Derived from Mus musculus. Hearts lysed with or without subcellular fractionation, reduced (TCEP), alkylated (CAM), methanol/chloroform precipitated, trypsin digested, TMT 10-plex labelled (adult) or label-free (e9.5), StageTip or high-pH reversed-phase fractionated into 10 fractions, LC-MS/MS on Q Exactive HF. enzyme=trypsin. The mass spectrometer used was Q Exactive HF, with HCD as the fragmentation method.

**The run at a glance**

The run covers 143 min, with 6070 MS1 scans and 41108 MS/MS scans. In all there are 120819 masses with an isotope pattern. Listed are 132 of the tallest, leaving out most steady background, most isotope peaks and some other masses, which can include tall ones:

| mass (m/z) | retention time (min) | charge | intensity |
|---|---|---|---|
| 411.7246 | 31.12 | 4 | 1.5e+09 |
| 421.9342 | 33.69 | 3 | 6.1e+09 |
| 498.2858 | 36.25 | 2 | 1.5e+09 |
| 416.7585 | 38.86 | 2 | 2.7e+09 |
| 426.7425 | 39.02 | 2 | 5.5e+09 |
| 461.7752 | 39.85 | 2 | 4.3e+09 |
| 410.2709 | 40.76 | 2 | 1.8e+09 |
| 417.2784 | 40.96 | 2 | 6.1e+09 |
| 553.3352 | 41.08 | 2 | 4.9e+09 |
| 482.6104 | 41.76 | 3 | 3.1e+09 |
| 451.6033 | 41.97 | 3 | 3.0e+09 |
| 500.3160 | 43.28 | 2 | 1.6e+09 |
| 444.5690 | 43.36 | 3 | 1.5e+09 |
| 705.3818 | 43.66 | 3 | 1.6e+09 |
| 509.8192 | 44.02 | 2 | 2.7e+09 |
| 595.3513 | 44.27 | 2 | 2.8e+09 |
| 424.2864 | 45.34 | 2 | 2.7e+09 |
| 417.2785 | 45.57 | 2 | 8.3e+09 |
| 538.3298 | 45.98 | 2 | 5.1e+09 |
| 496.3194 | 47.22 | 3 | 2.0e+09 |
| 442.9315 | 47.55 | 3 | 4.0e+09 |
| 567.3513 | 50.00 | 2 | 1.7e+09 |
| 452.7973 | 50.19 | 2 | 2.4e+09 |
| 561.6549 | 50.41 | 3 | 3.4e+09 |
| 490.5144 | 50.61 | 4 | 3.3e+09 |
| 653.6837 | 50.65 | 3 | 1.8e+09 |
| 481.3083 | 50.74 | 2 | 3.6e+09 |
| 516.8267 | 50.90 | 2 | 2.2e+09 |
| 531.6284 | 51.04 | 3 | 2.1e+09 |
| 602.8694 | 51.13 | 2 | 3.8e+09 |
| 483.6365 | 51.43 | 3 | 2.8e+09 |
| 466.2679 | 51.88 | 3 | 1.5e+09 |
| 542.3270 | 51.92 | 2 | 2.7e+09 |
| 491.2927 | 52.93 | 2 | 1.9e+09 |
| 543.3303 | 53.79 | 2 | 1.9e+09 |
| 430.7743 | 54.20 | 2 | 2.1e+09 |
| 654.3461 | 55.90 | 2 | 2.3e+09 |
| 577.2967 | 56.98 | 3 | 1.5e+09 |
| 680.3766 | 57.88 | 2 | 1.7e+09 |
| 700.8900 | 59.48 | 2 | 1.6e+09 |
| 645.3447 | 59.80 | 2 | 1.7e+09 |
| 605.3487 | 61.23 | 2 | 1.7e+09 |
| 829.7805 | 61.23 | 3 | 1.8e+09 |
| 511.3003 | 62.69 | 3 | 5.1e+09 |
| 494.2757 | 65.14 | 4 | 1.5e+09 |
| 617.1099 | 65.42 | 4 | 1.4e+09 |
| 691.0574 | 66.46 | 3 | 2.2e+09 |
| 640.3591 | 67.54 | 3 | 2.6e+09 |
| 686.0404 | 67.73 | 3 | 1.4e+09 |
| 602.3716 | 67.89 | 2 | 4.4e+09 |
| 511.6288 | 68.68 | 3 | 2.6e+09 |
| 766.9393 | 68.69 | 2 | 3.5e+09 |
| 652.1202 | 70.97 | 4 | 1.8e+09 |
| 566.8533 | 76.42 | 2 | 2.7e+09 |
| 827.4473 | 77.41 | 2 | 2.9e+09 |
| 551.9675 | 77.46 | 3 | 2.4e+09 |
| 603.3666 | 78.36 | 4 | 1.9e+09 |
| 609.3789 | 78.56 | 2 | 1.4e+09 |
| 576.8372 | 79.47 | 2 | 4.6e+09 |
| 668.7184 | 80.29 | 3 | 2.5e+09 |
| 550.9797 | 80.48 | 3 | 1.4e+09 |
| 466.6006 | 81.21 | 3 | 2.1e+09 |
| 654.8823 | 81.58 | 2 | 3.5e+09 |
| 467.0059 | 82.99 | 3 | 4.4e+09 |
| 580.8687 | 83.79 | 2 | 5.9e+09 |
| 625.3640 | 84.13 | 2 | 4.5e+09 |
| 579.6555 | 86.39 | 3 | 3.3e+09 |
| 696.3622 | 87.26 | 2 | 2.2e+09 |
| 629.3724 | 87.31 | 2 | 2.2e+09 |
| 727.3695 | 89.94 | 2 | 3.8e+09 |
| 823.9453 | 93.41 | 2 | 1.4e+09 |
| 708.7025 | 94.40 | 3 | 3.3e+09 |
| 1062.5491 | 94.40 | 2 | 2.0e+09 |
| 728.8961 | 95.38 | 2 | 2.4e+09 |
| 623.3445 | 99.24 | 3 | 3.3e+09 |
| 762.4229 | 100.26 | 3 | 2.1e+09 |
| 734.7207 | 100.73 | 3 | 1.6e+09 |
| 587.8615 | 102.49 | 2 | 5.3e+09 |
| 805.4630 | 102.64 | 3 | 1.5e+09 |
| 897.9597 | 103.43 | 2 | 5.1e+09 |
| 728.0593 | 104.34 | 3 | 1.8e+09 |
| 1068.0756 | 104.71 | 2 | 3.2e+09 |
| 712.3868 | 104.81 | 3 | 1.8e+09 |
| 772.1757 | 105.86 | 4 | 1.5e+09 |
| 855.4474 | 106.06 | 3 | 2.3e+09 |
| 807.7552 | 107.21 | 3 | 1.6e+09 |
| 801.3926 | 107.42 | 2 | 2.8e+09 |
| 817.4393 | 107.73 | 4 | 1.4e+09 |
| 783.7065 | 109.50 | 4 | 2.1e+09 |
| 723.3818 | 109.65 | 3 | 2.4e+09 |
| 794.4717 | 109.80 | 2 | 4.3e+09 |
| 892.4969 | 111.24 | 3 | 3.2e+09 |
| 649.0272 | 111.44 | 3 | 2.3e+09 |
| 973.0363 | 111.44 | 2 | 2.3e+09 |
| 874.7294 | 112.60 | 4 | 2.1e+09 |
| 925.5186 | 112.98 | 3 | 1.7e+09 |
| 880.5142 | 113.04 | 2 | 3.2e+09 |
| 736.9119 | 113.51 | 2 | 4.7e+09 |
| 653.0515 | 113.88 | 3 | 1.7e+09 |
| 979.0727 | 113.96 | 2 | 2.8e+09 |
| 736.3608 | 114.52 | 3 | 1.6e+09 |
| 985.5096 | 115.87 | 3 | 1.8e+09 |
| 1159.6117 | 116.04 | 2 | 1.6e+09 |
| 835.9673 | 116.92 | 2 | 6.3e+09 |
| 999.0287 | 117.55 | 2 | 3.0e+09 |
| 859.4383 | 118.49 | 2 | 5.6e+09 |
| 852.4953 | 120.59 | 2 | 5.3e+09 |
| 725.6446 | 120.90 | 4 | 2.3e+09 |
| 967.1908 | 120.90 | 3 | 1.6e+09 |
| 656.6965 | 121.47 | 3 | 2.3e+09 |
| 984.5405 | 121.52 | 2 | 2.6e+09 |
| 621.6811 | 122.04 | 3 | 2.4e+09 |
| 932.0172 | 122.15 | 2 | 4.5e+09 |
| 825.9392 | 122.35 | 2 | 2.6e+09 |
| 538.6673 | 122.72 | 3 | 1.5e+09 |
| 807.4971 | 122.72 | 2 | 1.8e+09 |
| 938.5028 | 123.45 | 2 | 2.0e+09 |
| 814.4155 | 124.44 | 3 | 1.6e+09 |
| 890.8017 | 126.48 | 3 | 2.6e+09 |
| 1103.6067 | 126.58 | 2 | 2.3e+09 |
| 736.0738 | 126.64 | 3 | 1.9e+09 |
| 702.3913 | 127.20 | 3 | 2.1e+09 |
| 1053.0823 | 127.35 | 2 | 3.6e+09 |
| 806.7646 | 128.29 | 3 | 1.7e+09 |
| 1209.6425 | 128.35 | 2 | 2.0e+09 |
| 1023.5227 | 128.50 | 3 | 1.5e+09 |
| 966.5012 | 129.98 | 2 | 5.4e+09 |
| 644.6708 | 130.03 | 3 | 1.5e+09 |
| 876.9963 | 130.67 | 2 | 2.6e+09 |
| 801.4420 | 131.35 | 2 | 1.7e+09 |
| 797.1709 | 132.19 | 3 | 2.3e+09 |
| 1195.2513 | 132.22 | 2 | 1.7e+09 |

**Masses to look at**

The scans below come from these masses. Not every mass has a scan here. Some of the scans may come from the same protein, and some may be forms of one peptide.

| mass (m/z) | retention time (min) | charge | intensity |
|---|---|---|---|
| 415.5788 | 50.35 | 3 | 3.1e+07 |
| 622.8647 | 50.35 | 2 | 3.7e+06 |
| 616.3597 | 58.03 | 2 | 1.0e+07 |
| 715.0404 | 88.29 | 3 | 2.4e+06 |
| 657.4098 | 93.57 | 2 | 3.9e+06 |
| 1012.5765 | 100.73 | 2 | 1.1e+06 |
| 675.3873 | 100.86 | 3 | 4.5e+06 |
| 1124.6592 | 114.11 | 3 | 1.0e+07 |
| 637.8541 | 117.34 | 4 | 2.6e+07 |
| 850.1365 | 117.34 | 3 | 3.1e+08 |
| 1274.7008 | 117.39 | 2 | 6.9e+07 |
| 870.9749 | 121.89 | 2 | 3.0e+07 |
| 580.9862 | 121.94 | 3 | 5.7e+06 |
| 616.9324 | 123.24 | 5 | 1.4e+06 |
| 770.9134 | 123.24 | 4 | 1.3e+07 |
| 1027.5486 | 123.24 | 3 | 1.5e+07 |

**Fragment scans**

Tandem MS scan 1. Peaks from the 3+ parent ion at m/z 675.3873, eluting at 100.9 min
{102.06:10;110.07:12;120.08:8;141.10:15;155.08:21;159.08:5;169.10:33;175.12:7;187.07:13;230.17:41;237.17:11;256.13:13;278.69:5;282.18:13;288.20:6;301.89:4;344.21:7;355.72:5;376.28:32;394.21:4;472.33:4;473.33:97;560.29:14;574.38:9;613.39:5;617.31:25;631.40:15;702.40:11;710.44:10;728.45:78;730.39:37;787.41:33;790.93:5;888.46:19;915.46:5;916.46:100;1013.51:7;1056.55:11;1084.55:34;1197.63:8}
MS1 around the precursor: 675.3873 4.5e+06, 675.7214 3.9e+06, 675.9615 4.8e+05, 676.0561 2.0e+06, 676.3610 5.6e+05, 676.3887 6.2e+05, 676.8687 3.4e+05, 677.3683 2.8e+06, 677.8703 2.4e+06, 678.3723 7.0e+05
Top hit: [TMT6plex]-NSEGLGEPALVPGTPK[TMT6plex]
Match confidence: confident, 99%
Other candidates: none in contention
Identified fragments: 376.28 (y1), 473.33 (y2), 237.17 (y2²⁺), 574.38 (y3), 631.40 (y4), 728.45 (y5), 344.21 (b1), 560.29 (b3), 617.31 (b4), 730.39 (b5), 787.41 (b6), 916.46 (b7), 1013.51 (b8), 1084.55 (b9), 1197.63 (b10), 278.69 (y3-H2O²⁺), 613.39 (y4-H2O), 710.44 (y5-H2O), 355.72 (y5-H2O²⁺), 702.40 (a5), 888.46 (a7), 1056.55 (a9), 141.10 (internal PA-CO), 155.08 (internal PG), 159.08 (internal GT), 169.10 (internal PA), 187.07 (internal EG), 256.13 (internal PGT), 282.18 (internal PAL), 102.06 (immonium E), 230.17 (whole tag)

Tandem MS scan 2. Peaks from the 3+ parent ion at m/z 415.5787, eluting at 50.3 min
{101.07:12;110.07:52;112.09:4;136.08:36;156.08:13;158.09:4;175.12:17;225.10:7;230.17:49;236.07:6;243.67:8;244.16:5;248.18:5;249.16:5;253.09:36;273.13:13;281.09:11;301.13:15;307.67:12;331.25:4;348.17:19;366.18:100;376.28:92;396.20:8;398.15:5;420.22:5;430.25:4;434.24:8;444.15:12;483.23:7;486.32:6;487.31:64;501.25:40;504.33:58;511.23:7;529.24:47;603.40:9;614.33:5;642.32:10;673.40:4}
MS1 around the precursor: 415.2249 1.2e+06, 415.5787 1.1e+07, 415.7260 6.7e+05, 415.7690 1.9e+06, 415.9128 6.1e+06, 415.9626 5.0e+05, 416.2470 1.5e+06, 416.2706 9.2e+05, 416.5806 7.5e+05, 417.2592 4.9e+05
Top hit: IDHYIVQK[TMT6plex]
Match confidence: confident, 99%
Other candidates: none in contention
Identified fragments: 376.28 (y1), 504.33 (y2), 603.40 (y3), 366.18 (b3), 529.24 (b4), 642.32 (b5), 486.32 (y2-H2O), 487.31 (y2-NH3), 244.16 (y2-NH3²⁺), 348.17 (b3-H2O), 511.23 (b4-H2O), 501.25 (a4), 614.33 (a5), 225.10 (internal DH-CO), 253.09 (internal DH), 273.13 (internal HY-CO), 301.13 (internal HY), 101.07 (immonium Q), 110.07 (immonium H), 136.08 (immonium Y), 230.17 (whole tag)

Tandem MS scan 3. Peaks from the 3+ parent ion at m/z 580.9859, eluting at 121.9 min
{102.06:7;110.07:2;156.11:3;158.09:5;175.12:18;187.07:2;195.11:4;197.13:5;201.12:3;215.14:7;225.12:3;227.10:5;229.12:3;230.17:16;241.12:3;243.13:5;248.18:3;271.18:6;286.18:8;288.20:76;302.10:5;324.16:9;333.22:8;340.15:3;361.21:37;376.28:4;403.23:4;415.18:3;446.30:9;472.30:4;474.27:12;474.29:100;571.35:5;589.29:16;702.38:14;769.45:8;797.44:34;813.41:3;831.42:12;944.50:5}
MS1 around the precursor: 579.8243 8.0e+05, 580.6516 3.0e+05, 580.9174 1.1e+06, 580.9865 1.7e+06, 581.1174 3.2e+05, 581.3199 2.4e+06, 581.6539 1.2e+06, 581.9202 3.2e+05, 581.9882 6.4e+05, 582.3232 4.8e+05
Top hit: [TMT6plex]-MLPPEIELDADLR
Match confidence: confident, 99%
Other candidates: none in contention
Identified fragments: 175.12 (y1), 288.20 (y2), 403.23 (y3), 474.27 (y4), 589.29 (y5), 702.38 (y6), 831.42 (y7), 944.50 (y8), 361.21 (b1), 474.29 (b2), 571.35 (b3), 797.44 (b5), 158.09 (y1-NH3), 271.18 (y2-NH3), 813.41 (y7-H2O), 333.22 (a1), 446.30 (a2), 769.45 (a5), 187.07 (internal DA), 195.11 (internal PP), 201.12 (internal LD-CO), 215.14 (internal EI-CO), 225.12 (internal EI-H2O), 227.10 (internal PE), 229.12 (internal LD), 243.13 (internal EI), 302.10 (internal DAD), 324.16 (internal PPE), 415.18 (internal LDAD), 102.06 (immonium E), 230.17 (whole tag)

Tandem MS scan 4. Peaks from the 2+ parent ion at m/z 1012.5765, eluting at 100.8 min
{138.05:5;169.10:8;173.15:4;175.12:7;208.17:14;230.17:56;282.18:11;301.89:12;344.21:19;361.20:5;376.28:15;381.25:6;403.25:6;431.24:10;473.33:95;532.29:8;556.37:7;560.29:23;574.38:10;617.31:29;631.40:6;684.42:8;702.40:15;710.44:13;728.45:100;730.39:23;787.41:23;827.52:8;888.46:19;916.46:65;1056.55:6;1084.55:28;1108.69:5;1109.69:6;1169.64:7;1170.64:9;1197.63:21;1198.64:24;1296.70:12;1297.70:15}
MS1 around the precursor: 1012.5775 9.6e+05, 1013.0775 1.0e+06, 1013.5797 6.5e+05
Same neutral mass as scan 1, at another charge and at about the same time. Shared peaks include that scan's b7, b9, b10, y1, y2, y3, y4 and y5.
Top hit: [TMT6plex]-NSEGLGEPALVPGTPK[TMT6plex]
Match confidence: confident, 99%
Other candidates: none in contention
Identified fragments: 376.28 (y1), 473.33 (y2), 574.38 (y3), 631.40 (y4), 728.45 (y5), 827.52 (y6), 1108.69 (y9), 344.21 (b1), 431.24 (b2), 560.29 (b3), 617.31 (b4), 730.39 (b5), 787.41 (b6), 916.46 (b7), 1084.55 (b9), 1197.63 (b10), 1296.70 (b11), 556.37 (y3-H2O), 710.44 (y5-H2O), 403.25 (a2), 532.29 (a3), 702.40 (a5), 888.46 (a7), 1056.55 (a9), 1169.64 (a10), 169.10 (internal PA), 282.18 (internal PAL), 381.25 (internal PALV), 230.17 (whole tag), 1109.69 (y9 M+1), 1170.64 (a10 M+1), 1198.64 (b10 M+1), 1297.70 (b11 M+1)

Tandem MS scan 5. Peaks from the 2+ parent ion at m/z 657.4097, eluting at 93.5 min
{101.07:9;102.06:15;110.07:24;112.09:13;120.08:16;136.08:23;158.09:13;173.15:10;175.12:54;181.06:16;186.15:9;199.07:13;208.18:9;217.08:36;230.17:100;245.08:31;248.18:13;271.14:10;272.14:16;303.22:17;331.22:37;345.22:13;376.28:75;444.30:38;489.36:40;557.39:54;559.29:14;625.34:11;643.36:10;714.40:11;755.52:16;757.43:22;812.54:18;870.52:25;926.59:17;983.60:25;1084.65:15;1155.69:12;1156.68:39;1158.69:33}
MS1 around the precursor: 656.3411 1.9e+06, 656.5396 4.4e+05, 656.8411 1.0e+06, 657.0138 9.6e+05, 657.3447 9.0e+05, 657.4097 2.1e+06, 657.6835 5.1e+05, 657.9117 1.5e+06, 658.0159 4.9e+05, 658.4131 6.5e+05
Top hit: [TMT6plex]-TLLVVGNVNR
Match confidence: confident, 99%
Other candidates: none in contention
Identified fragments: 175.12 (y1), 559.29 (y5), 757.43 (y7), 870.52 (y8), 983.60 (y9), 331.22 (b1), 444.30 (b2), 557.39 (b3), 755.52 (b5), 812.54 (b6), 926.59 (b7), 158.09 (y1-NH3), 272.14 (y2-NH3), 303.22 (a1), 271.14 (internal VGN), 112.09 (immonium R-NH3), 230.17 (whole tag)

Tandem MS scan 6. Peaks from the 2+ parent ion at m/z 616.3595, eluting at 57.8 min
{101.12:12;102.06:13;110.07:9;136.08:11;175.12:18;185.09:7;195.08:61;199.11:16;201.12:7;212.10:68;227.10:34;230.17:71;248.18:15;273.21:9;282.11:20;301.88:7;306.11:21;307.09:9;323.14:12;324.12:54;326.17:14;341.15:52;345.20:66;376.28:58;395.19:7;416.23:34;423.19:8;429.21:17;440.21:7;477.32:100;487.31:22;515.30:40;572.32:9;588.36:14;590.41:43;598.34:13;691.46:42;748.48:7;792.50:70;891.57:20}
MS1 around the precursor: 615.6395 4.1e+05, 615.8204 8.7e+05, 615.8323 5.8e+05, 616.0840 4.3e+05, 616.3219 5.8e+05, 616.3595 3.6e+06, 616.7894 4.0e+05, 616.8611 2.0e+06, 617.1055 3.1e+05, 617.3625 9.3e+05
Top hit: NPEVTTITK[TMT6plex]
Match confidence: confident, 99%
Other candidates: none in contention
Identified fragments: 376.28 (y1), 477.32 (y2), 590.41 (y3), 691.46 (y4), 792.50 (y5), 891.57 (y6), 212.10 (b2), 341.15 (b3), 440.21 (b4), 195.08 (b2-NH3), 323.14 (b3-H2O), 324.12 (b3-NH3), 423.19 (b4-NH3), 199.11 (internal PE-CO), 201.12 (internal VT), 227.10 (internal PE), 326.17 (internal PEV), 102.06 (immonium E), 230.17 (whole tag)

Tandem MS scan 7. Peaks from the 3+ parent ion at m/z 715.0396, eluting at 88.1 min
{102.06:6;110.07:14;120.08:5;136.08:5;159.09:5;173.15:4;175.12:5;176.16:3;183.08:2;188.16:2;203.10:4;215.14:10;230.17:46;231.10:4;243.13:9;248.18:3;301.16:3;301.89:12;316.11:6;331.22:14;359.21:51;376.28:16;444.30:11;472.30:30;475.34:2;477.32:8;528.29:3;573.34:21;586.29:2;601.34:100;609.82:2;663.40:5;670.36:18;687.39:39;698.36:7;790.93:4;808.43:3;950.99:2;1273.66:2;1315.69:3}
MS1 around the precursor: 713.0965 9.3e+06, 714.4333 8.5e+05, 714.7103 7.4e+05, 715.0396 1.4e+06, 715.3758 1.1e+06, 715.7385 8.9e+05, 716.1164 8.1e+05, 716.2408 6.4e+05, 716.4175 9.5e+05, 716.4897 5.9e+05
Top hit: LEADVSGRPPPTMEWTK[TMT6plex]
Match confidence: probable, 90%
Other candidates: none in contention
Identified fragments: 376.28 (y1), 477.32 (y2), 663.40 (y3), 609.82 (y8²⁺), 1315.69 (y9), 808.43 (y12²⁺), 950.99 (y15²⁺), 243.13 (b2), 215.14 (a2), 102.06 (immonium E), 159.09 (immonium W), 230.17 (whole tag)

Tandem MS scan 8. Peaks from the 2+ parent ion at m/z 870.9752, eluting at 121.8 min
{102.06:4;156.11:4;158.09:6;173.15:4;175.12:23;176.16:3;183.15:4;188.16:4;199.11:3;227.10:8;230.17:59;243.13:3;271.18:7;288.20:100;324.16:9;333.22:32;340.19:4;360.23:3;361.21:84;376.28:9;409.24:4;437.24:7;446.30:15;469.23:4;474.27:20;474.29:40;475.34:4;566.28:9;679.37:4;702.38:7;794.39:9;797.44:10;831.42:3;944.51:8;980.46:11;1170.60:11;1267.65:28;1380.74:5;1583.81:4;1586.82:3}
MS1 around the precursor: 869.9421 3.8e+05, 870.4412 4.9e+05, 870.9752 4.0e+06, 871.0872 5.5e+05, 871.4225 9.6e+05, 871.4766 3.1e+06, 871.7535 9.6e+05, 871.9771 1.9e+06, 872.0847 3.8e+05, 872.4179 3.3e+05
Same neutral mass as scan 3, at another charge and at about the same time. The peaks in common include that scan's b2, b5, y1, y2, y4, y6, y7 and y8.
Top hit: [TMT6plex]-MLPPEIELDADLR
Match confidence: confident, 99%
Other candidates: none in contention
Identified fragments: 175.12 (y1), 288.20 (y2), 474.27 (y4), 702.38 (y6), 831.42 (y7), 944.51 (y8), 1170.60 (y10), 1267.65 (y11), 1380.74 (y12), 361.21 (b1), 474.29 (b2), 797.44 (b5), 158.09 (y1-NH3), 271.18 (y2-NH3), 333.22 (a1), 446.30 (a2), 199.11 (internal PE-CO), 227.10 (internal PE), 243.13 (internal EI), 324.16 (internal PPE), 340.19 (internal PEI), 437.24 (internal LPPE), 469.23 (internal PEIE), 566.28 (internal PPEIE), 679.37 (internal PPEIEL), 102.06 (immonium E), 230.17 (whole tag)

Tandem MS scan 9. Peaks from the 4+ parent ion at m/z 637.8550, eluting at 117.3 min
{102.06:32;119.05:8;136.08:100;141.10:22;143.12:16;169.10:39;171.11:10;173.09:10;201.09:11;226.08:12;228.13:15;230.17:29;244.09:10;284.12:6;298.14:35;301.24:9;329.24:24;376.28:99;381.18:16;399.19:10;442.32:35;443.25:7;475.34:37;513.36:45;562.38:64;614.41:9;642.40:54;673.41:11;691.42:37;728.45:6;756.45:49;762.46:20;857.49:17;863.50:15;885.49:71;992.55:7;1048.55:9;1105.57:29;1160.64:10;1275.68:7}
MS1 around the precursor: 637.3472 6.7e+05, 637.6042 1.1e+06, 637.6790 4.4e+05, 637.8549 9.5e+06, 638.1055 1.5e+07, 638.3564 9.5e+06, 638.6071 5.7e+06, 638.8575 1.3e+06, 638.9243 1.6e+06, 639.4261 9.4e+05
Top hit: [TMT6plex]-VLAENEYGIGLPAETAESVK[TMT6plex]
Match confidence: confident, 99%
Other candidates: none in contention
Identified fragments: 376.28 (y1), 475.34 (y2), 562.38 (y3), 691.42 (y4), 762.46 (y5), 863.50 (y6), 992.55 (y7), 1160.64 (y9), 329.24 (b1), 442.32 (b2), 513.36 (b3), 642.40 (b4), 756.45 (b5), 885.49 (b6), 1048.55 (b7), 1105.57 (b8), 1275.68 (b10), 673.41 (y4-H2O), 301.24 (a1), 614.41 (a4), 728.45 (a5), 857.49 (a6), 141.10 (internal PA-CO), 143.12 (internal GI-CO), 169.10 (internal PA), 171.11 (internal GI), 173.09 (internal TA), 201.09 (internal AE), 226.08 (internal EN-H2O), 228.13 (internal GIG), 244.09 (internal EN), 298.14 (internal PAE), 399.19 (internal PAET), 102.06 (immonium E), 136.08 (immonium Y), 230.17 (whole tag)

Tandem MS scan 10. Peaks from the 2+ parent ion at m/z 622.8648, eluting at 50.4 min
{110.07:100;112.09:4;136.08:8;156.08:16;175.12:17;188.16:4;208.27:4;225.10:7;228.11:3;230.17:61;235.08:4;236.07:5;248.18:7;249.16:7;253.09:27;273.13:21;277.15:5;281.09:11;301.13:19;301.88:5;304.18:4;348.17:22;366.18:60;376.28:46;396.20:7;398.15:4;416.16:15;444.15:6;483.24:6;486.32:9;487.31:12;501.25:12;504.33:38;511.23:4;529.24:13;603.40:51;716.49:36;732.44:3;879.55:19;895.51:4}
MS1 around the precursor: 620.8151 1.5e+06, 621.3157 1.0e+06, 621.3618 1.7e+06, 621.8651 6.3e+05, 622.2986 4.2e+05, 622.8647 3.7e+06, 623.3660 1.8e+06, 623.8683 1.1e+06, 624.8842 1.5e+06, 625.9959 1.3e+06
Same neutral mass as scan 2, in a different charge state and at about the same time. The peaks in common include scan 2's b3, b4, y1, y2 and y3.
Top hit: IDHYIVQK[TMT6plex]
Match confidence: confident, 99%
Other candidates: none in contention
Identified fragments: 376.28 (y1), 504.33 (y2), 603.40 (y3), 716.49 (y4), 879.55 (y5), 366.18 (b3), 529.24 (b4), 486.32 (y2-H2O), 487.31 (y2-NH3), 348.17 (b3-H2O), 511.23 (b4-H2O), 501.25 (a4), 225.10 (internal DH-CO), 249.16 (internal YI-CO), 253.09 (internal DH), 273.13 (internal HY-CO), 277.15 (internal YI), 301.13 (internal HY), 416.16 (internal DHY), 110.07 (immonium H), 136.08 (immonium Y), 230.17 (whole tag)

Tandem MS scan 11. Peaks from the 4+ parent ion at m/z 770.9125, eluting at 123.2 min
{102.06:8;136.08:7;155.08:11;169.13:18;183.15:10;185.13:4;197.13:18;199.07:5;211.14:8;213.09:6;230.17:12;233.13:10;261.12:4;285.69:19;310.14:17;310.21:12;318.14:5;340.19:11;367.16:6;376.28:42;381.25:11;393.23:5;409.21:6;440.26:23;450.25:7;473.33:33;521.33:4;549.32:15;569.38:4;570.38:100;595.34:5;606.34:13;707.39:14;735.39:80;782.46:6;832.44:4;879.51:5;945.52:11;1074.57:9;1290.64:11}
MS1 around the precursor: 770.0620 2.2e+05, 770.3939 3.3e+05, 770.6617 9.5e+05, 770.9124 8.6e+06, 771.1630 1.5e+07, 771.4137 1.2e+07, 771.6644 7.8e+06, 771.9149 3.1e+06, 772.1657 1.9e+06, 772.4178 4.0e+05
Top hit: [TMT6plex]-YGVGEPLESEPVLAVDPYGPPDPPK[TMT6plex]
Match confidence: confident, 99%
Other candidates: none in contention
Identified fragments: 376.28 (y1), 473.33 (y2), 570.38 (y3), 285.69 (y3²⁺), 782.46 (y5), 879.51 (y6), 440.26 (y6²⁺), 393.23 (b1), 450.25 (b2), 549.32 (b3), 606.34 (b4), 735.39 (b5), 832.44 (b6), 945.52 (b7), 1074.57 (b8), 1290.64 (b10), 521.33 (a3), 707.39 (a5), 155.08 (internal GP), 169.13 (internal PV-CO), 183.15 (internal PL-CO), 185.13 (internal LA), 197.13 (internal PV), 211.14 (internal PL), 213.09 (internal DP), 233.13 (internal PY-CO), 261.12 (internal PY), 310.14 (internal PPD), 310.21 (internal PVL), 318.14 (internal PYG), 340.19 (internal EPL), 367.16 (internal GPPD), 381.25 (internal PVLA), 595.34 (internal PVLAVD), 102.06 (immonium E), 136.08 (immonium Y), 230.17 (whole tag)

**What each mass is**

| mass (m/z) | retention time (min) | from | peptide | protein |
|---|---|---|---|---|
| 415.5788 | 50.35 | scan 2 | IDHYIVQK[TMT6plex] | Ttn |
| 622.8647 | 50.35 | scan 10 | IDHYIVQK[TMT6plex] | Ttn |
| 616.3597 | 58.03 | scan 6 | NPEVTTITK[TMT6plex] | Ttn |
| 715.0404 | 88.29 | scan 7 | LEADVSGRPPPTMEWTK[TMT6plex] | Ttn |
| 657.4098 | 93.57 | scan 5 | [TMT6plex]-TLLVVGNVNR | Ttn |
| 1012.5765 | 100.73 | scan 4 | [TMT6plex]-NSEGLGEPALVPGTPK[TMT6plex] | Ttn |
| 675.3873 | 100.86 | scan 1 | [TMT6plex]-NSEGLGEPALVPGTPK[TMT6plex] | Ttn |
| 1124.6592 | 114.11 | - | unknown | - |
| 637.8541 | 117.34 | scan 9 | [TMT6plex]-VLAENEYGIGLPAETAESVK[TMT6plex] | Ttn |
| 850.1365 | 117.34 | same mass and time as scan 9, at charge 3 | [TMT6plex]-VLAENEYGIGLPAETAESVK[TMT6plex] | Ttn |
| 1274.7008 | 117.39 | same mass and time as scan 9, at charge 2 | [TMT6plex]-VLAENEYGIGLPAETAESVK[TMT6plex] | Ttn |
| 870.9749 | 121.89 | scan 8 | [TMT6plex]-MLPPEIELDADLR | Ttn |
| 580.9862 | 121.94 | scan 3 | [TMT6plex]-MLPPEIELDADLR | Ttn |
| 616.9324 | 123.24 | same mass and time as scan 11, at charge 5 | [TMT6plex]-YGVGEPLESEPVLAVDPYGPPDPPK[TMT6plex] | Ttn |
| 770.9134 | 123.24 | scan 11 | [TMT6plex]-YGVGEPLESEPVLAVDPYGPPDPPK[TMT6plex] | Ttn |
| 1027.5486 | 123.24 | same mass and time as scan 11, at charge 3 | [TMT6plex]-YGVGEPLESEPVLAVDPYGPPDPPK[TMT6plex] | Ttn |

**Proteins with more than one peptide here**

- Scans 1, 2, 3, 4, 5, 6, 7, 8, 9, 10 and 11: 8 peptides of Titin (Ttn, A2ASS6). These scans cover residues 23270-23286, 23376-23383, 23424-23457, 23624-23639, 23644-23656, 23703-23712 and 23814-23833 of its 35213 residues.